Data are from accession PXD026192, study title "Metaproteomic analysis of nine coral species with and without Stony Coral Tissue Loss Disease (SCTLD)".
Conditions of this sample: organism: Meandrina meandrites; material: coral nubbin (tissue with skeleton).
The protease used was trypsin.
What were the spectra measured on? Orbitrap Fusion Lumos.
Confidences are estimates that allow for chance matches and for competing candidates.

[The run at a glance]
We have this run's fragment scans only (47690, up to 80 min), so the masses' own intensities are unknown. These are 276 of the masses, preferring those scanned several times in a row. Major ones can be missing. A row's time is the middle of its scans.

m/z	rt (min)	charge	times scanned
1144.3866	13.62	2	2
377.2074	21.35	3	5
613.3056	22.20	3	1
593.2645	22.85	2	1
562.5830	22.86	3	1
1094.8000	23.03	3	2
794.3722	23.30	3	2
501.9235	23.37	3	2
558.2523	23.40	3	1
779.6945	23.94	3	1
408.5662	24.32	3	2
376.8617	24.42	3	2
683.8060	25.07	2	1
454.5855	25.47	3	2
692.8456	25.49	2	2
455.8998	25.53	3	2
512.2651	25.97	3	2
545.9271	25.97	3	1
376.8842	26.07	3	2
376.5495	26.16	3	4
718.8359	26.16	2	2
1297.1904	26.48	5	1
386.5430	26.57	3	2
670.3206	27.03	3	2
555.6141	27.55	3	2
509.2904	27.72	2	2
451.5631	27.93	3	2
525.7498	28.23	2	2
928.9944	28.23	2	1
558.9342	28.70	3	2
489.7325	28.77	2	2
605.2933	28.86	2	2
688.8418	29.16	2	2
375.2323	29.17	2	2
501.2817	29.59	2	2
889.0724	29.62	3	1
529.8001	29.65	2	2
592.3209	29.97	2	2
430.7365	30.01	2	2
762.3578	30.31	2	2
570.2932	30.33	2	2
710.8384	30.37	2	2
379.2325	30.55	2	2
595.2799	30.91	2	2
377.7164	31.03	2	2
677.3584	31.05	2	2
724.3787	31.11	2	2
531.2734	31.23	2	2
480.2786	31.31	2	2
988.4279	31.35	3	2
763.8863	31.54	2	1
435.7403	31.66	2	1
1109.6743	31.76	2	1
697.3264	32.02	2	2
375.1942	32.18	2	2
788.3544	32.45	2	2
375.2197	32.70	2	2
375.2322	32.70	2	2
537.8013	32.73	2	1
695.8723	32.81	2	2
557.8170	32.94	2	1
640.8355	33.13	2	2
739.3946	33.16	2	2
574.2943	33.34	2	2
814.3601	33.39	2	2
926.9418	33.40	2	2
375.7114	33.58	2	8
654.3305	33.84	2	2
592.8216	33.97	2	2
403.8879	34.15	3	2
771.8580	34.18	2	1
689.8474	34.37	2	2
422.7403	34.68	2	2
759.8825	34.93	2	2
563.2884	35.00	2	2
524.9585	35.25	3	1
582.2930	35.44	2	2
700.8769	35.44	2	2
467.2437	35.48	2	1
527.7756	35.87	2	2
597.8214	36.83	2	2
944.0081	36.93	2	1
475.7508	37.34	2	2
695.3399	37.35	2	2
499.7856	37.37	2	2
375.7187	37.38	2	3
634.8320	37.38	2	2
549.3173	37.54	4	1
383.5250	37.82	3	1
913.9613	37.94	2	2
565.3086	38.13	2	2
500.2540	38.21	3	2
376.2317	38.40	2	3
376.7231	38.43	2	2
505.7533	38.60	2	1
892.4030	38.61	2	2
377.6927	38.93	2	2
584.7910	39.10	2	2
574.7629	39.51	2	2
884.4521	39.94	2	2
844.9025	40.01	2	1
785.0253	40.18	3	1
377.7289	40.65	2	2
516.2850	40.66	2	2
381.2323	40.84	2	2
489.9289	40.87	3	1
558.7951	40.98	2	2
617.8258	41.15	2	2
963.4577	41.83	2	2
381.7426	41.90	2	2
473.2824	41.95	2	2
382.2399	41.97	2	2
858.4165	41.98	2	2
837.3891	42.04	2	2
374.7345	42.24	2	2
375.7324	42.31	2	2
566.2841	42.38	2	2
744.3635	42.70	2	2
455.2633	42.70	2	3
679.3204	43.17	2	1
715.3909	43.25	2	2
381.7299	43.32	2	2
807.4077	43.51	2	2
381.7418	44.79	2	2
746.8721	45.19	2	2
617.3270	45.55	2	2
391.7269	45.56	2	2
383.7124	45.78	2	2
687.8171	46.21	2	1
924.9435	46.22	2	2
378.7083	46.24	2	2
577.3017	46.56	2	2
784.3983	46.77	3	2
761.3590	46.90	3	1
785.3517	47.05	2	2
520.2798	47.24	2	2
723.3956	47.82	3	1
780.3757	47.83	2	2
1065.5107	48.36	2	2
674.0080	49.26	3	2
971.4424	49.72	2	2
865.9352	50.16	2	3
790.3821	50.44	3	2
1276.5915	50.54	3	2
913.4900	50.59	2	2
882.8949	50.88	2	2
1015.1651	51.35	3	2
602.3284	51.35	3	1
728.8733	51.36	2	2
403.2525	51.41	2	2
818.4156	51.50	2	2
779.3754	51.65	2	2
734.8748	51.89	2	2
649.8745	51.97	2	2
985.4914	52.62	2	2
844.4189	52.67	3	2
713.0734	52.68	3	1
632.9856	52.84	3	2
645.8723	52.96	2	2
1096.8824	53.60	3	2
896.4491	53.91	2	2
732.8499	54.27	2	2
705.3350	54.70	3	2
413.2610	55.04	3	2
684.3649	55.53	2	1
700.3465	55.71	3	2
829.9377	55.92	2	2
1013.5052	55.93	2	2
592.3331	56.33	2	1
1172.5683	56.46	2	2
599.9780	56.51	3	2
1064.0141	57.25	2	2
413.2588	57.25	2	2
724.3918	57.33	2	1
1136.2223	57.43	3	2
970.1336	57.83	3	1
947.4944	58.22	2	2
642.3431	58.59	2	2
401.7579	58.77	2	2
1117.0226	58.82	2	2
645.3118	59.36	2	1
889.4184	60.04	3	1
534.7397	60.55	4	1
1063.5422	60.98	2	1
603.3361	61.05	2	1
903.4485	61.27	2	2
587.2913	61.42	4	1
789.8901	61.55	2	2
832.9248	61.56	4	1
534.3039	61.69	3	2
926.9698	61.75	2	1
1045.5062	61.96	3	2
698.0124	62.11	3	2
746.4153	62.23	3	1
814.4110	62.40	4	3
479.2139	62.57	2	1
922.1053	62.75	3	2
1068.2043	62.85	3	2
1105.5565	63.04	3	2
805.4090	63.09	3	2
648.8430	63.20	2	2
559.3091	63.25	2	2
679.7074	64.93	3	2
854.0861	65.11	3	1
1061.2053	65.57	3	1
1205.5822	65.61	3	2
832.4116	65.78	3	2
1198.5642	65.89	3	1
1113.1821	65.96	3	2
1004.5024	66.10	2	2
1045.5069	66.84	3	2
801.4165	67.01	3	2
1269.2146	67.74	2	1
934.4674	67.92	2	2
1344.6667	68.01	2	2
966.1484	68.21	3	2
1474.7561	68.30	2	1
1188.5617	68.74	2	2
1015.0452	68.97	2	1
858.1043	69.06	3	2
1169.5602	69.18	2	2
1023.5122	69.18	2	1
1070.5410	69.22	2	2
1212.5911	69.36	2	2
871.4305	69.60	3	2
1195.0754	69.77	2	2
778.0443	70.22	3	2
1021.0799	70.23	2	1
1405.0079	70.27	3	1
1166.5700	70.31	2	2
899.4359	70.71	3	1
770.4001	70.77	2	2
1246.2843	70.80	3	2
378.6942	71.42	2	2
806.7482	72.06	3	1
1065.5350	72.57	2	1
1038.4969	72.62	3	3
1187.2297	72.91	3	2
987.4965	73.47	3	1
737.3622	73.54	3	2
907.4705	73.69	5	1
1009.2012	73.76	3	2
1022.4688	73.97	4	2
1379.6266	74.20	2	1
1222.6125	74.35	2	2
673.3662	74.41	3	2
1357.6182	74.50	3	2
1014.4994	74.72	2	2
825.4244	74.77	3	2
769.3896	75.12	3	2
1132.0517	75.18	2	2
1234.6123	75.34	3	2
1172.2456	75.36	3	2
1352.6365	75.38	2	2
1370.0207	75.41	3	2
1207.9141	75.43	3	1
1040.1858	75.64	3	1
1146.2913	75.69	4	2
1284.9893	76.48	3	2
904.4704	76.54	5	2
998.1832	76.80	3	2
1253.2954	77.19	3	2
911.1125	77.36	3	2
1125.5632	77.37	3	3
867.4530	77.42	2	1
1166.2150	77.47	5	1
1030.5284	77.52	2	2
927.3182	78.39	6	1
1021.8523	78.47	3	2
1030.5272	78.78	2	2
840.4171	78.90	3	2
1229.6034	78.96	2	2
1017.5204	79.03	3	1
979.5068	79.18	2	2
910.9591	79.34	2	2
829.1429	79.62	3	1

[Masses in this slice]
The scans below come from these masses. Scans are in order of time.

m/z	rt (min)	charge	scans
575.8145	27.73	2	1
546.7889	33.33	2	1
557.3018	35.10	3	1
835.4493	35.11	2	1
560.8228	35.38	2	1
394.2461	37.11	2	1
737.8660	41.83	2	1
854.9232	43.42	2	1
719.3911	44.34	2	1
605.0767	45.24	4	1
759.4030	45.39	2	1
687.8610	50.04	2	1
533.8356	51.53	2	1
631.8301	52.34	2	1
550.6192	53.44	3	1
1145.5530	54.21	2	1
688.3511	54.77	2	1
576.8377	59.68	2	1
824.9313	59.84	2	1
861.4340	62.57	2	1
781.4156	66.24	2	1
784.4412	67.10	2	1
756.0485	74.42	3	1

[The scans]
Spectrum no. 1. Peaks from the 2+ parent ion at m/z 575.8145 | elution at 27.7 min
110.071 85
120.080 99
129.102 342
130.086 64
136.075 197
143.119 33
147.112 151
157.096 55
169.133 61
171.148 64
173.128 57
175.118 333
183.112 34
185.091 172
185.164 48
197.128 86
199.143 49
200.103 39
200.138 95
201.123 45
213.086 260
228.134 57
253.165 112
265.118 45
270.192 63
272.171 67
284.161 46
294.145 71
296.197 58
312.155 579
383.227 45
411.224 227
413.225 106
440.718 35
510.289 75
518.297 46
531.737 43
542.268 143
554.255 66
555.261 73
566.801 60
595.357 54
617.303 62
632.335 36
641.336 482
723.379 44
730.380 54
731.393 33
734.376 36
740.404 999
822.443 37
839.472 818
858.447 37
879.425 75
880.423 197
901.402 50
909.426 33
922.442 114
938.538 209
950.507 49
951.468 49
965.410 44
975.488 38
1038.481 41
Top candidate: DPVVVVETRH 0.99
Fragment matches:
  740.404 y6
  839.472 y7
  312.155 b3
  641.336 y5
  213.086 b2
  411.224 b4
  938.538 y8
  185.091 a2
  542.268 y4
  413.225 y3
  197.128 internal PV
  110.071 imm. H
  510.289 b5
  294.145 b3-H2O
  171.148 internal VV-CO
  169.133 internal PV-CO
  296.197 internal PVV
  199.143 internal VV
  284.161 a3
  518.297 y9^2
  383.227 a4
  723.379 y6-NH3
  822.443 y7-NH3

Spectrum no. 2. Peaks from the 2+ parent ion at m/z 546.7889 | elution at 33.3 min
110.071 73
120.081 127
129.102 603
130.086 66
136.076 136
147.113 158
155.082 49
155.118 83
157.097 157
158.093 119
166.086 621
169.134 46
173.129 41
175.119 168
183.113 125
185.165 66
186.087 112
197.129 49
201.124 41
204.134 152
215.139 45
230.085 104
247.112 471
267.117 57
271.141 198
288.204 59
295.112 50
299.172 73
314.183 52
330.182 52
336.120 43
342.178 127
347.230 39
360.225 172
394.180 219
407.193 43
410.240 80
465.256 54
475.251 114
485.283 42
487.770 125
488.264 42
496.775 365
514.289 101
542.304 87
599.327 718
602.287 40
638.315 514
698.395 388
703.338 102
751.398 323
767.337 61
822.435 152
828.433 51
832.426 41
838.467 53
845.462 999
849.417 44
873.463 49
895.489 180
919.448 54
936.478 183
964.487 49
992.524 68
Top candidate: VM(+15.99)LLGDSGVGK at M+1 0.70
Fragment matches:
  129.102 y1-H2O
  247.112 b2
  360.225 y4
  147.113 y1
  204.134 y2
  183.113 b2-CH4SO
  130.086 y1-NH3

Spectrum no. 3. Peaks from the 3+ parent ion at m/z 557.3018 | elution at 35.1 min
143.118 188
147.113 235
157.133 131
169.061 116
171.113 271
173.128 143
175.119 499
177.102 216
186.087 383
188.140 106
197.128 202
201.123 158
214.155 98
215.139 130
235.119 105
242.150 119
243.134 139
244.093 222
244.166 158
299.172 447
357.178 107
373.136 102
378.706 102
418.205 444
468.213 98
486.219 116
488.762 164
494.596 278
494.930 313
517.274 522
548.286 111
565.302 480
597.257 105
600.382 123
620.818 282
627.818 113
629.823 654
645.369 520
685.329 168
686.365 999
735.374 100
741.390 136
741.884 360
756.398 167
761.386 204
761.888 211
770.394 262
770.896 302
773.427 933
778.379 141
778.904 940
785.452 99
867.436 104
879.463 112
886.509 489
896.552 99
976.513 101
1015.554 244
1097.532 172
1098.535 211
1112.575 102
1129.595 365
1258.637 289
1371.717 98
Top candidate: LGQLENEIQKAQE(+14.02)R 0.85
Fragment matches:
  686.365 y11^2
  778.904 y13^2
  773.427 y6
  629.823 y10^2
  517.274 y4
  645.369 y5
  175.119 y1
  886.509 y7
  565.302 y9^2
  299.172 b3
  186.087 internal GQ
  1129.595 y9
  741.884 y12-NH3^2
  770.896 y13-NH3^2+i
  1258.637 y10
  620.818 y10-H2O^2
  171.113 b2
  770.394 y13-NH3^2
  1015.554 y8
  244.093 internal EN
  143.118 a2
  756.398 y6-NH3
  243.134 internal LE
  741.390 y12-H2O^2
  215.139 internal LE-CO
  242.150 internal QL
  486.219 internal LENE
  879.463 b8-H2O
  357.178 internal LEN
  378.706 y6-NH3^2
  373.136 internal ENE
  1112.575 y9-NH3
  1371.717 y11
  214.155 internal QL-CO

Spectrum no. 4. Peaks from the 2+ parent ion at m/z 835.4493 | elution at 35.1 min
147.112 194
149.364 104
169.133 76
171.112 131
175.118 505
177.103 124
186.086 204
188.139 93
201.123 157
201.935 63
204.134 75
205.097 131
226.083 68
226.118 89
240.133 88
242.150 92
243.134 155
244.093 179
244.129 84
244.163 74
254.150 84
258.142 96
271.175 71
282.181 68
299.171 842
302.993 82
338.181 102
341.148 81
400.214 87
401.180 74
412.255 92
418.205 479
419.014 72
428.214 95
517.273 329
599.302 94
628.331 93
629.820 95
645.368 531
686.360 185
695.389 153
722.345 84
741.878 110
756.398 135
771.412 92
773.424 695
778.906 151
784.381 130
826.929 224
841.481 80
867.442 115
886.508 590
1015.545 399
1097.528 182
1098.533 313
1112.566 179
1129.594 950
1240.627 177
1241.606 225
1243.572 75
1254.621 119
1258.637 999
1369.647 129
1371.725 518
Same neutral mass as scan 3, at another charge and at about the same time. The peaks in common include that scan's y7, y8, y9, y10, y10^2, y11, y11^2 and y13^2.
Top candidate: LGQLENEIQKAQE(+14.02)R 0.85
Fragment matches:
  1258.637 y10
  1129.594 y9
  299.171 b3
  773.424 y6
  886.508 y7
  645.368 y5
  1371.725 y11
  175.118 y1
  1015.545 y8
  517.273 y4
  1241.606 y10-NH3
  826.929 p-NH3^2
  186.086 internal GQ
  686.360 y11^2
  1112.566 y9-NH3
  244.093 internal EN
  1240.627 y10-H2O
  243.134 internal LE
  778.906 y13^2
  756.398 y6-NH3
  171.112 b2
  784.381 b7
  741.878 y12-NH3^2
  428.214 internal GQLE
  629.820 y10^2
  242.150 internal QL
  412.255 b4
  271.175 a3
  226.083 internal EN-H2O

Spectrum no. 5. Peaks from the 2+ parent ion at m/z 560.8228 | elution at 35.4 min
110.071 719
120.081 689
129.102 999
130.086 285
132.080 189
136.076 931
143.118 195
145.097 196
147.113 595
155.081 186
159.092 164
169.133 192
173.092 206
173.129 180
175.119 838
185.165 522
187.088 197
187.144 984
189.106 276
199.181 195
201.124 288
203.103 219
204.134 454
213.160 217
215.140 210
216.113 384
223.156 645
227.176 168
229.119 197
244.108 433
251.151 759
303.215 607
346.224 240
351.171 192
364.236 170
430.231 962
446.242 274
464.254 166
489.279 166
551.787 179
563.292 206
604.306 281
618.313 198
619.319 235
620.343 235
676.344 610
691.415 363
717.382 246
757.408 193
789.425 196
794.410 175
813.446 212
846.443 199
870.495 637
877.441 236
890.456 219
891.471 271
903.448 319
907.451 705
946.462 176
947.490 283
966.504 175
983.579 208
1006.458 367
Top candidate: HLLLVDPEGK 0.99
Fragment matches:
  129.102 y1-H2O
  430.231 y4
  251.151 b2
  110.071 imm. H
  223.156 a2
  870.495 y8
  147.113 y1
  204.134 y2
  691.415 b6
  130.086 y1-NH3
  346.224 b3-H2O
  983.579 y9
  757.408 y7
  364.236 b3

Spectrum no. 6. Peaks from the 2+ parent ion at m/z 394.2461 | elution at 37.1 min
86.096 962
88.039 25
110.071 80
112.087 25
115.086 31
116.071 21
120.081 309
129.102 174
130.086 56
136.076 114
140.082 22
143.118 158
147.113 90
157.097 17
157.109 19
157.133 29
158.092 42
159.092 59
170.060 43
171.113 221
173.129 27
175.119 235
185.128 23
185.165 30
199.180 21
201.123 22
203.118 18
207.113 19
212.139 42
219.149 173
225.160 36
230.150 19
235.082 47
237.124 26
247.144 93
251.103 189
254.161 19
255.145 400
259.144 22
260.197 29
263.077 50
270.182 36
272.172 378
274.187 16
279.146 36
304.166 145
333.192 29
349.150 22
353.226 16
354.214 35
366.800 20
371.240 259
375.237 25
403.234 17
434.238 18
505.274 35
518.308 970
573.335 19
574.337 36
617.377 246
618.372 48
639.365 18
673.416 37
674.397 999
Top candidate: LGVFVPR 0.99
Fragment matches:
  674.397 y6
  518.308 y4
  86.096 imm. L/I
  255.145 y2-NH3
  272.172 y2
  120.081 imm. F
  371.240 y3
  617.377 y5
  175.119 y1
  171.113 b2
  129.102 internal GV-CO
  219.149 internal VF-CO
  143.118 a2
  304.166 internal GVF
  247.144 internal VF
  158.092 y1-NH3
  270.182 b3
  354.214 y3-NH3
  112.087 imm. R-NH3
  254.161 y2-H2O
  157.109 y1-H2O
  157.097 internal GV
  403.234 internal GVFV

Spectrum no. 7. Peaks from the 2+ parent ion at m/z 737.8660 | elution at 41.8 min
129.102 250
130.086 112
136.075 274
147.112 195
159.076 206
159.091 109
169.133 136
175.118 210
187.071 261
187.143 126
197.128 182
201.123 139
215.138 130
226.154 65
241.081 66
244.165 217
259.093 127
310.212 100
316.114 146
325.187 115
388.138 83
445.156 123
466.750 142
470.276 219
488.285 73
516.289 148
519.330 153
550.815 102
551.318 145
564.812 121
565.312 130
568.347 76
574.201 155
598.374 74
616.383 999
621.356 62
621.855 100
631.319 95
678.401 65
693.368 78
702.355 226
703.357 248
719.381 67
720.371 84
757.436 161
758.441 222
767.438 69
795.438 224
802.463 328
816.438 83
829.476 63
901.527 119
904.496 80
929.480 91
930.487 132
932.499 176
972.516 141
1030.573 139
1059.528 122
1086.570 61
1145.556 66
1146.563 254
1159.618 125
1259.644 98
Top candidate: DAEEEVWPPFKK 0.99
Fragment matches:
  616.383 y5
  802.463 y6
  187.071 b2
  129.102 y1-H2O
  470.276 internal PPFK
  159.076 a2
  147.112 y1
  574.201 b5
  519.330 y4
  316.114 b3
  1030.573 y8
  1159.618 y9
  445.156 b4
  901.527 y7
  130.086 y1-NH3
  159.091 imm. W
  388.138 internal EEE

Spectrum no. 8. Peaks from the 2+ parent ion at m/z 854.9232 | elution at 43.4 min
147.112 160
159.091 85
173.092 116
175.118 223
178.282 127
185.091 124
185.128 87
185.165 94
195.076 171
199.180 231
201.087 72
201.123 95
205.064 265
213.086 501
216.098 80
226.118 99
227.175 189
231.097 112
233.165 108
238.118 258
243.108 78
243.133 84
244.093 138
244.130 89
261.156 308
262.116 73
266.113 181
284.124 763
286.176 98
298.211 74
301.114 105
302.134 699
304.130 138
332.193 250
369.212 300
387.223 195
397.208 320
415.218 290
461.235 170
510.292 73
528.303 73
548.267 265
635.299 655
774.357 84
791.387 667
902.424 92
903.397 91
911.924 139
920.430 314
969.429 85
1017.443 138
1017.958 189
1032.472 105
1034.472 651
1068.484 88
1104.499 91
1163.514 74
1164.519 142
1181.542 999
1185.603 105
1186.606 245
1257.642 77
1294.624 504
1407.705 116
Top candidate: ETALLFNEGVSSEANK 0.99
Fragment matches:
  1181.542 y11
  284.124 b3-H2O
  302.134 b3
  791.387 y8
  635.299 y6
  1034.472 y10
  1294.624 y12
  213.086 b2-H2O
  397.208 b4-H2O
  920.430 y9
  261.156 y2
  415.218 b4
  548.267 y5
  332.193 y3
  199.180 internal LL-CO
  387.223 a4
  227.175 internal LL
  461.235 y4
  147.112 y1
  1164.519 y11-NH3
  1017.443 y10-NH3
  244.093 internal NE
  173.092 internal TA
  1407.705 y13
  231.097 b2
  301.114 internal NEG
  286.176 internal TAL
  902.424 y9-H2O
  903.397 y9-NH3
  244.130 y2-NH3
  185.128 internal AL
  774.357 y8-NH3
  216.098 internal NE-CO
  298.211 internal ALL
  528.303 b5
  262.116 internal FN
  510.292 b5-H2O
  201.087 internal EA

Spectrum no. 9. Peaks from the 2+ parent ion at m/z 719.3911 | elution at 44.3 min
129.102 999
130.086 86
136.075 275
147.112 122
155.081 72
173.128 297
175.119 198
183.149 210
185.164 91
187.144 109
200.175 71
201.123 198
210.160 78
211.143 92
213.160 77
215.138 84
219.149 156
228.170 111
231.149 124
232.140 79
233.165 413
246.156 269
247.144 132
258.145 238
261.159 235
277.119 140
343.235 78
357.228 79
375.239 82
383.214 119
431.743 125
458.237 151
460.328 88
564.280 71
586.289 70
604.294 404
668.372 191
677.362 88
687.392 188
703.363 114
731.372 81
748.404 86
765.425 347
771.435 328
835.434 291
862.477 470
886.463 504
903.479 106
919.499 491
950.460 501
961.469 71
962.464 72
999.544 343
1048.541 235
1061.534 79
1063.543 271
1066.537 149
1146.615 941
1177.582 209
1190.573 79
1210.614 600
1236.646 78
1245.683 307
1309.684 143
Top candidate: KVFIDSAIEM(+15.99)LR 0.99
Fragment matches:
  1146.615 y10-CH4SO
  1210.614 y10
  886.463 y8-CH4SO
  950.460 y8
  999.544 y9-CH4SO
  771.435 y7-CH4SO
  1245.683 y11-CH4SO
  835.434 y7
  1063.543 y9
  175.119 y1
  687.392 p-CH4SO^2
  1309.684 y11
  228.170 b2
  211.143 b2-NH3
  677.362 y5
  748.404 y6
  375.239 b3
  731.372 y6-NH3
  357.228 b3-H2O
  210.160 b2-H2O
  564.280 y4
  200.175 a2

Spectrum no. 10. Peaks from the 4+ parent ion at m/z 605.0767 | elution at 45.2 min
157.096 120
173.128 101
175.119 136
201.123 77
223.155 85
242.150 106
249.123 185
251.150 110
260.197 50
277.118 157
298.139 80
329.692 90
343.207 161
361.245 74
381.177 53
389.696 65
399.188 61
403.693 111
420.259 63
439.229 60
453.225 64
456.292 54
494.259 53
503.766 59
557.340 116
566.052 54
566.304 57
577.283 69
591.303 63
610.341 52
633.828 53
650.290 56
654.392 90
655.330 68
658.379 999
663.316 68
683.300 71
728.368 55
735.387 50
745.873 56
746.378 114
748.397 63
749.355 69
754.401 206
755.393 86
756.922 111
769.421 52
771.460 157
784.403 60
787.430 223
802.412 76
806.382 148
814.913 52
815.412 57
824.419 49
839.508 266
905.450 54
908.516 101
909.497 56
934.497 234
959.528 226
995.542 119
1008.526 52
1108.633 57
Top candidate: GVGPDKDHVYLQLSHLPAETLK 0.99
Fragment matches:
  658.379 y6
  787.430 y21^3
  754.401 y20^3
  771.460 y7
  806.382 b8
  157.096 b2
  995.542 y9
  746.378 b14-H2O^2
  756.922 y13^2
  403.693 b8^2
  251.150 internal HL
  242.150 internal LQ
  173.128 internal LS-CO
  908.516 y8
  329.692 y6^2
  755.393 b14^2
  223.155 internal HL-CO
  298.139 internal PAE
  201.123 internal LS
  361.245 y3
  655.330 b12^2
  453.225 b9^2
  748.397 y13-NH3^2
  591.303 b11^2
  399.188 internal PAET
  815.412 b15-NH3^2
  1108.633 y10
  566.304 y20^4+i
  905.450 b9
  566.052 y20^4
  610.341 y11-NH3^2
  814.913 b15-H2O^2
  735.387 y19^3
  260.197 y2

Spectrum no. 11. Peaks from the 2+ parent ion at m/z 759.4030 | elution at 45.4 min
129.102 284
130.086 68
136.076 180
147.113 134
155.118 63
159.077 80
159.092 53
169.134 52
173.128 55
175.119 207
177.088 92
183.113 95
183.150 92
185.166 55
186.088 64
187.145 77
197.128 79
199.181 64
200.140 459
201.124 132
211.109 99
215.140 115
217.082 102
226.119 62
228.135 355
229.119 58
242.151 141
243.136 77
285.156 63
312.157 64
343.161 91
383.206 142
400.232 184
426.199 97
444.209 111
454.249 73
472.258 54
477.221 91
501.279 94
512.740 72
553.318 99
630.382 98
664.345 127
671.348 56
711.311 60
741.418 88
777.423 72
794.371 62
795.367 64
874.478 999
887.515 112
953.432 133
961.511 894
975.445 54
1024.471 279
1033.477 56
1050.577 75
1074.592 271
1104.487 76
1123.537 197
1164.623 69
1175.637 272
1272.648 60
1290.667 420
Top candidate: NLDTLSPIYTPQR 0.99
Fragment matches:
  874.478 y7
  961.511 y8
  200.140 a2
  1290.667 y11
  228.135 b2
  1175.637 y10
  1074.592 y9
  175.119 y1
  400.232 y3
  136.076 imm. Y
  383.206 y3-NH3
  201.124 internal LS
  664.345 y5
  215.140 internal TL
  444.209 b4
  217.082 internal DT
  211.109 b2-NH3
  426.199 b4-H2O
  183.113 internal LS-H2O
  501.279 y4
  343.161 b3
  197.128 internal TL-H2O
  187.145 internal TL-CO
  777.423 y6
  226.119 internal PQ
  1272.648 y11-H2O
  229.119 internal LD
  173.128 internal LS-CO
  472.258 y8-H2O^2

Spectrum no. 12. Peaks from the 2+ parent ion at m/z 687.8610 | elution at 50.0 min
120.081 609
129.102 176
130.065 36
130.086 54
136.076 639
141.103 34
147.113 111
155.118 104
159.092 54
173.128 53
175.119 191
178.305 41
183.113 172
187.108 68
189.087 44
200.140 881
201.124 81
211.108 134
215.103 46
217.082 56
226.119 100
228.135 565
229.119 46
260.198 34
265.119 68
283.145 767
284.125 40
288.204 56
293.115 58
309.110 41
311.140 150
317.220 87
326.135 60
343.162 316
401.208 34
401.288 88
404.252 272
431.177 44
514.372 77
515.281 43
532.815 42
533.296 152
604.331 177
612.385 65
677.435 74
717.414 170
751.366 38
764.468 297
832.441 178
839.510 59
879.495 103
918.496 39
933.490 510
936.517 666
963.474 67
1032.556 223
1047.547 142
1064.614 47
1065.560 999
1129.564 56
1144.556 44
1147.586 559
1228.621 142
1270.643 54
Top candidate: DLNVTDLAESGLK 0.99
Fragment matches:
  933.490 y9
  343.162 b3
  404.252 y4
  1032.556 y10
  832.441 y8
  604.331 y6
  129.102 y1-H2O
  717.414 y7
  533.296 y5
  211.108 b2-H2O
  147.113 y1
  317.220 y3
  201.124 a2
  326.135 b3-NH3
  130.086 y1-NH3
  229.119 b2
  515.281 y5-H2O
  260.198 y2

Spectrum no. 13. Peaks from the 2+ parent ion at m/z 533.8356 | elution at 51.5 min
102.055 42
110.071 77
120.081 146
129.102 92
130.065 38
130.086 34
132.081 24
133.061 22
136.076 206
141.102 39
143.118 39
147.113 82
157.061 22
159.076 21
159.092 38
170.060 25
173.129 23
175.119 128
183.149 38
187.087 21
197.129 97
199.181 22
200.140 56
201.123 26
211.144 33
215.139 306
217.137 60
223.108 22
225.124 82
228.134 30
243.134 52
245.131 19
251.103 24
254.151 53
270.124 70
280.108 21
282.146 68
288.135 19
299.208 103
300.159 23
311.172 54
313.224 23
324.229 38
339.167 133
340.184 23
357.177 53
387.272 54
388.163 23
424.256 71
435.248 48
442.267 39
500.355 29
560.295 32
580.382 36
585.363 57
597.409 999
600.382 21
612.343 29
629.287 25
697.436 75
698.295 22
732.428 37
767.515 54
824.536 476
Top candidate: ELGGIPILVR 0.99
Fragment matches:
  597.409 y5
  824.536 y8
  215.139 a2
  339.167 b4-H2O
  175.119 y1
  299.208 y5^2
  225.124 b2-H2O
  282.146 b3-H2O
  767.515 y7
  387.272 y3
  357.177 b4
  243.134 b2
  102.055 a1
  324.229 internal IPI
  183.149 internal IP-CO
  580.382 y5-NH3
  211.144 internal IP
  228.134 internal LGG
  500.355 y4
  300.159 b3

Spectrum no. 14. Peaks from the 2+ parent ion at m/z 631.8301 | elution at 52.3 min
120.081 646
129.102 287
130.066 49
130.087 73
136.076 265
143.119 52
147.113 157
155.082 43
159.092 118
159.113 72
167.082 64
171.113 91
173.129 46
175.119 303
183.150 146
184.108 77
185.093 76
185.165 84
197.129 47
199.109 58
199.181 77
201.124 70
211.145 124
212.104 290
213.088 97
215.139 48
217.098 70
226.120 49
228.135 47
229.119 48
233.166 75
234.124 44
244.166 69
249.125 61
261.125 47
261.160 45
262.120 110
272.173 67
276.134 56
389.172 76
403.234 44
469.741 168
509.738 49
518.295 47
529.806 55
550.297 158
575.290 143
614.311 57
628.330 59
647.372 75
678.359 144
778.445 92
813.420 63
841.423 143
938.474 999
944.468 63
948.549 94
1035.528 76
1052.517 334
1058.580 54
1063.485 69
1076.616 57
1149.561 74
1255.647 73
Top candidate: LPNPYQFLDR 0.99
Fragment matches:
  938.474 y7
  120.081 imm. F
  1052.517 y8
  175.119 y1
  212.104 internal PN
  136.076 imm. Y
  469.741 y7^2
  550.297 y4
  183.150 a2
  678.359 y5
  841.423 y6
  575.290 y9^2
  211.145 b2
  184.108 internal PN-CO
  233.166 internal FL-CO
  201.124 internal LD-CO
  276.134 internal QF
  229.119 internal LD
  261.125 internal PY
  261.160 internal FL
  403.234 y3

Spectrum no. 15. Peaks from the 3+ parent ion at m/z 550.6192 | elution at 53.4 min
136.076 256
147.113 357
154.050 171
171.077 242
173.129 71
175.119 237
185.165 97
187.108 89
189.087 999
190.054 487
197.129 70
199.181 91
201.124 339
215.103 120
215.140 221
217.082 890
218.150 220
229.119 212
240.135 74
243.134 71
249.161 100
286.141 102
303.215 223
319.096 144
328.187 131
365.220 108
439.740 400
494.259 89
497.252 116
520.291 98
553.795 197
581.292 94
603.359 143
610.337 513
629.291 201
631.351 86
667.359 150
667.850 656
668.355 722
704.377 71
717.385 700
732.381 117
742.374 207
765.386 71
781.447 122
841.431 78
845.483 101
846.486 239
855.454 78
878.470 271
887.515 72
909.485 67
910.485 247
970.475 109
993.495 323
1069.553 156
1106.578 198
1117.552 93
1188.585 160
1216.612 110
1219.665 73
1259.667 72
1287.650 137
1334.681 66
Top candidate: SEVDLLDIRDEFAK 0.99
Fragment matches:
  189.087 a2
  217.082 b2
  668.355 y11^2+i
  717.385 y12^2
  667.850 y11^2
  610.337 y10^2
  439.740 y7^2
  147.113 y1
  201.124 y2-NH3
  993.495 y8
  878.470 y7
  218.150 y2
  229.119 internal EV
  1106.578 y9
  553.795 y9^2
  328.187 internal VDL
  215.103 internal VD
  497.252 y8^2
  365.220 y3
  187.108 internal VD-CO
  494.259 y4
  1219.665 y10
  765.386 y6
  1334.681 y11

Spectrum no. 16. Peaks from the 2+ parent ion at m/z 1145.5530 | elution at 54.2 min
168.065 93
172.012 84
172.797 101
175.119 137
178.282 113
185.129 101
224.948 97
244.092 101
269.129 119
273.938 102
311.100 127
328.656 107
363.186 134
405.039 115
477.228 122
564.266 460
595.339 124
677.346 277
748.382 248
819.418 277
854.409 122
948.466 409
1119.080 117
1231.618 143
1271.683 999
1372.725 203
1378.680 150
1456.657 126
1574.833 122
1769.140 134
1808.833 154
Top candidate: not identified

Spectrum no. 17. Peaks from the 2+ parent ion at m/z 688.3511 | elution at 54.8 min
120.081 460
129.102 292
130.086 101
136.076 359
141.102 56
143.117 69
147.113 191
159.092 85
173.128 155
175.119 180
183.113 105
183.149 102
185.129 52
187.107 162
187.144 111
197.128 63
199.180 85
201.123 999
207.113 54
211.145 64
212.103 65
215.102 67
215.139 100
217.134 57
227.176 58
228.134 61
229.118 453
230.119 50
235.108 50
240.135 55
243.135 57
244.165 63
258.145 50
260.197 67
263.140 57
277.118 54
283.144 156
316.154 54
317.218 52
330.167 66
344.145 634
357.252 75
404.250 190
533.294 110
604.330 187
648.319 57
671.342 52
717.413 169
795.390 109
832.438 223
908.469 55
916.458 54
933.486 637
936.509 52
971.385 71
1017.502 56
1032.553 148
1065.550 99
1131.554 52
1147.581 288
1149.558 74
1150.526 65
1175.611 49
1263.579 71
Against scan 12, the neutral mass is about 0.98 Da heavier. Recurring here: that scan's y3, y4, y5, y6, y7, y8, y9 and y10. Shifted by that mass: that scan's b3 to 344.145.
Top candidate: DLN(+0.98)VTDLAESGLK 0.99
Fragment matches:
  201.123 a2
  933.486 y9
  344.145 b3
  229.118 b2
  129.102 y1-H2O
  1147.581 y11
  832.438 y8
  147.113 y1
  404.250 y4
  604.330 y6
  717.413 y7
  187.107 internal N(+0.98)V-CO
  1032.553 y10
  533.294 y5
  130.086 y1-NH3
  215.102 internal N(+0.98)V
  260.197 y2
  330.167 internal TDL
  240.135 internal SGL-H2O
  916.458 y9-NH3
  317.218 y3
  185.129 internal LA
  258.145 internal SGL
  230.119 b2+i

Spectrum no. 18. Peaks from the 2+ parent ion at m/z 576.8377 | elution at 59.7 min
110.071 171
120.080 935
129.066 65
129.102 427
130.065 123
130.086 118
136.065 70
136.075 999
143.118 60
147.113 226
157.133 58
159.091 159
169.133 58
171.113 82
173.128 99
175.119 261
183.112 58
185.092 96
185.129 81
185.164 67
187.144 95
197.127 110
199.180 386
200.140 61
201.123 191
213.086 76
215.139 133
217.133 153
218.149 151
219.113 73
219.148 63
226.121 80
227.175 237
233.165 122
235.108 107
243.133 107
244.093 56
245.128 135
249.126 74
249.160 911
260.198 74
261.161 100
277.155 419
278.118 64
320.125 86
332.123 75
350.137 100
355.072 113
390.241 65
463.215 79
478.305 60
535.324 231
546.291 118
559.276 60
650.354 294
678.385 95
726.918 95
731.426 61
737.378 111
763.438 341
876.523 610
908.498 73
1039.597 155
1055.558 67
Top candidate: LYLIDFGLAK 0.50 or LYIIDFGLAK 0.50
These differ only by I and L, which have the same mass.
Fragment matches, assuming the first:
  136.075 imm. Y
  120.080 imm. F
  249.160 a2
  876.523 y8
  129.102 y1-H2O
  277.155 b2
  199.180 internal LI-CO
  763.438 y7
  650.354 y6
  227.175 internal LI
  535.324 y5
  147.113 y1
  201.123 y2-NH3
  1039.597 y9
  218.149 y2
  130.086 y1-NH3
  320.125 internal DFG
  171.113 internal GL
  185.129 internal LA
  390.241 b3
  200.140 y2-H2O
  143.118 internal GL-CO
  157.133 internal LA-CO

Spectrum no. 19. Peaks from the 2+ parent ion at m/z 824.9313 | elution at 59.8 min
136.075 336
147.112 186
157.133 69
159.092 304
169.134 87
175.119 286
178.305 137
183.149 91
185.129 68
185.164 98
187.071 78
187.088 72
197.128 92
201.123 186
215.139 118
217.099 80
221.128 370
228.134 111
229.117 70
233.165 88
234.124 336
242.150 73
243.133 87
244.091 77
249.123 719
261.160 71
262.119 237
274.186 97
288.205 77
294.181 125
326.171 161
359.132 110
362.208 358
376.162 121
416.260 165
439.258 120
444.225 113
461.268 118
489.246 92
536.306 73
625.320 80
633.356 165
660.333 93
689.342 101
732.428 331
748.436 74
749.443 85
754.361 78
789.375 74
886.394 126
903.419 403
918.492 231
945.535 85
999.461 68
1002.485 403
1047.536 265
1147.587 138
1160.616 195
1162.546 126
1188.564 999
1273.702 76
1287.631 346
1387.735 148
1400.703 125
Top candidate: no confident match

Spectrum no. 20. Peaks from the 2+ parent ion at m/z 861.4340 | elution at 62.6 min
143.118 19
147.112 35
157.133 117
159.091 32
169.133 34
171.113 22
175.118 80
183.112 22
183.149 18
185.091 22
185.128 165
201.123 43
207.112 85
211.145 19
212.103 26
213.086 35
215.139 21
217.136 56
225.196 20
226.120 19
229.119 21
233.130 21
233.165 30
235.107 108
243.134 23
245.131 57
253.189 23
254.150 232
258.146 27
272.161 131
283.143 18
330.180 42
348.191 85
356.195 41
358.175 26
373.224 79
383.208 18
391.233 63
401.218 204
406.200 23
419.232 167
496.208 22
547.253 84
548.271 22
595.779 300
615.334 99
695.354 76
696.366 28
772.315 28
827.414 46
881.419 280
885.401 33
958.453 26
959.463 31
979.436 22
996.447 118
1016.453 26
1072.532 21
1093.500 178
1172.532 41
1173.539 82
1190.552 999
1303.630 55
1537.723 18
Top candidate: AISFIPPDGEFELMR 0.99
Fragment matches:
  1190.552 y10
  595.779 y10^2
  881.419 y7
  254.150 b3-H2O
  401.218 b4-H2O
  1093.500 y9
  419.232 b4
  185.128 b2
  272.161 b3
  996.447 y8
  157.133 a2
  235.107 internal SF
  348.191 internal ISF
  207.112 internal SF-CO
  547.253 y9^2
  175.118 y1
  695.354 y5
  391.233 a4
  245.131 internal LM
  217.136 internal LM-CO
  1303.630 b12
  201.123 internal IS
  330.180 internal ISF-H2O
  1172.532 y10-H2O
  213.086 internal PD
  243.134 internal EL
  496.208 internal PPDGE
  185.091 internal PD-CO
  183.112 internal IS-H2O
  215.139 internal EL-CO
  211.145 internal IP
  183.149 internal IP-CO

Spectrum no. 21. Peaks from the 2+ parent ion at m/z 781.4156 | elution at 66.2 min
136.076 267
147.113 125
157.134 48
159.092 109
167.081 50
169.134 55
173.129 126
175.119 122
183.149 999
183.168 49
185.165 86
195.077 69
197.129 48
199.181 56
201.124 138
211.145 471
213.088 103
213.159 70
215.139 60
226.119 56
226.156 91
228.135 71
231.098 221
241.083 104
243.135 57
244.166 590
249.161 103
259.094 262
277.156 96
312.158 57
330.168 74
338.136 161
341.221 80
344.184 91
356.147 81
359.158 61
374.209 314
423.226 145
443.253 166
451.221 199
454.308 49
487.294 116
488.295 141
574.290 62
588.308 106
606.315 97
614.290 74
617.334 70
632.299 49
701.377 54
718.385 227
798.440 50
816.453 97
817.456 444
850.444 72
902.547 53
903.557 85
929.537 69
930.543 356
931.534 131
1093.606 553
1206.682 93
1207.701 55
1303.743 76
Top candidate: EEPIYIVTELMPK 0.99
Fragment matches:
  183.149 internal PI-CO
  244.166 y2
  1093.606 y9
  211.145 internal PI
  817.456 y7
  930.543 y8
  374.209 internal PIY
  136.076 imm. Y
  259.094 b2
  718.385 y6
  231.098 a2
  451.221 b4-H2O
  443.253 internal IVTE
  338.136 b3-H2O
  488.295 y4
  201.124 internal VT
  173.129 internal VT-CO
  147.113 y1
  487.294 internal PIYI
  241.083 b2-H2O
  249.161 internal IY-CO
  277.156 internal IY
  1206.682 y10
  226.156 y2-H2O
  344.184 internal TEL
  185.165 internal IV-CO
  356.147 b3
  1303.743 y11
  330.168 internal VTE
  614.290 b5-H2O
  213.159 internal IV
  617.334 y5
  215.139 internal EL-CO
  243.135 internal EL
  312.158 internal VTE-H2O
  632.299 b5

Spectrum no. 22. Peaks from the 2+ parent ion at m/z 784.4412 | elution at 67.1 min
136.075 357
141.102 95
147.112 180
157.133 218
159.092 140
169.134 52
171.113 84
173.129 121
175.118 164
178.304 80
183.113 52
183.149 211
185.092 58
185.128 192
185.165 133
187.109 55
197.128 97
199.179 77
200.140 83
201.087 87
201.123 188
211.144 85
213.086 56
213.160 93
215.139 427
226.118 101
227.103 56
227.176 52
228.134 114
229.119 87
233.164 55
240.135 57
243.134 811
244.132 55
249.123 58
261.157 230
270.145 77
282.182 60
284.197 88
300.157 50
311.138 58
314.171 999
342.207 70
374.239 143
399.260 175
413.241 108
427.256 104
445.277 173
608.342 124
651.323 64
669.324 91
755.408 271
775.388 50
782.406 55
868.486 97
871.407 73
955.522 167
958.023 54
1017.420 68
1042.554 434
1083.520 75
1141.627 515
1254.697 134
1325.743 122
Top candidate: LEAIVSSIFYALNK 0.99
Fragment matches:
  314.171 b3
  243.134 b2
  1141.627 y10
  1042.554 y9
  215.139 a2
  136.075 imm. Y
  755.408 y6
  261.157 y2
  157.133 internal AI-CO
  185.128 internal AI
  201.123 internal SI
  147.112 y1
  399.260 a4
  445.277 y4
  955.522 y8
  374.239 y3
  1254.697 y11
  185.165 internal IV-CO
  608.342 y5
  1325.743 y12
  173.129 internal SI-CO
  228.134 internal LN
  413.241 internal EAIV
  427.256 b4
  868.486 y7
  213.160 internal IV
  284.197 internal AIV
  201.087 internal EA
  200.140 internal LN-CO
  311.138 internal FY
  244.132 y2-NH3
  187.109 internal VS
  183.113 internal SI-H2O

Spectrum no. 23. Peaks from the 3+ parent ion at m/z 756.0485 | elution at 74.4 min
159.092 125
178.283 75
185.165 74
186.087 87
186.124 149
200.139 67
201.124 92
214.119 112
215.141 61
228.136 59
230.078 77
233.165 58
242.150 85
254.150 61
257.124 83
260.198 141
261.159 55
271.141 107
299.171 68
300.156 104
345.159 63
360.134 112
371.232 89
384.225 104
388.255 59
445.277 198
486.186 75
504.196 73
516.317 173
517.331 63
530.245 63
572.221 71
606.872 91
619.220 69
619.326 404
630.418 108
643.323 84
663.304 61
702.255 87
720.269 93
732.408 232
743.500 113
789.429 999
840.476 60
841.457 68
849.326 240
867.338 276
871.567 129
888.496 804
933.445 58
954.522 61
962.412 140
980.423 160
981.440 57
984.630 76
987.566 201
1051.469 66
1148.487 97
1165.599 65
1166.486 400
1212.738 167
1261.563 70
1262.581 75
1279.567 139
Top candidate: SGETEDTFIADLVVGLCAGQIK 0.99
Fragment matches:
  789.429 y8
  888.496 y9
  619.326 y6
  1166.486 b11
  867.338 b8
  849.326 b8-H2O
  732.408 y7
  987.566 y10
  445.277 y4
  516.317 y5
  980.423 b9
  260.198 y2
  962.412 b9-H2O
  1279.567 b12
  360.134 internal CAGQ
  300.156 internal IAD
  1148.487 b11-H2O
  720.269 b7
  371.232 y3-NH3
  186.087 internal GQ
  702.255 b7-H2O
  242.150 internal QI
  257.124 internal AGQ
  486.186 b5-H2O
  504.196 b5
  1261.563 b12-H2O
  619.220 b6
  299.171 internal GQI
  1051.469 b10
  345.159 internal GLCA
  388.255 y3
  233.165 internal FI-CO
  261.159 internal FI

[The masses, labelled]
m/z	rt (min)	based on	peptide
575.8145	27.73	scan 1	DPVVVVETRH
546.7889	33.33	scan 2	VM(+15.99)LLGDSGVGK at M+1 (uncertain)
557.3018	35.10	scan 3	LGQLENEIQKAQE(+14.02)R
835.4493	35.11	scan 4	LGQLENEIQKAQE(+14.02)R
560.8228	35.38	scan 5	HLLLVDPEGK
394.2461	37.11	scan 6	LGVFVPR
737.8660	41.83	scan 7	DAEEEVWPPFKK
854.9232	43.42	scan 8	ETALLFNEGVSSEANK
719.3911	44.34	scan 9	KVFIDSAIEM(+15.99)LR
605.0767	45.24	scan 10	GVGPDKDHVYLQLSHLPAETLK
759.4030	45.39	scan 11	NLDTLSPIYTPQR
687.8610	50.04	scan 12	DLNVTDLAESGLK
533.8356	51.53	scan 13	ELGGIPILVR
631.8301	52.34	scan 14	LPNPYQFLDR
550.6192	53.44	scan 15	SEVDLLDIRDEFAK
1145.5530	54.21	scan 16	unknown
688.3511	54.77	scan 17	DLN(+0.98)VTDLAESGLK
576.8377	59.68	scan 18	LYLIDFGLAK (I or L uncertain)
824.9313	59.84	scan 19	unknown
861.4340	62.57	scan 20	AISFIPPDGEFELMR
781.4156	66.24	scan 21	EEPIYIVTELMPK
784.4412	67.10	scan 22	LEAIVSSIFYALNK
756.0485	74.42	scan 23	SGETEDTFIADLVVGLCAGQIK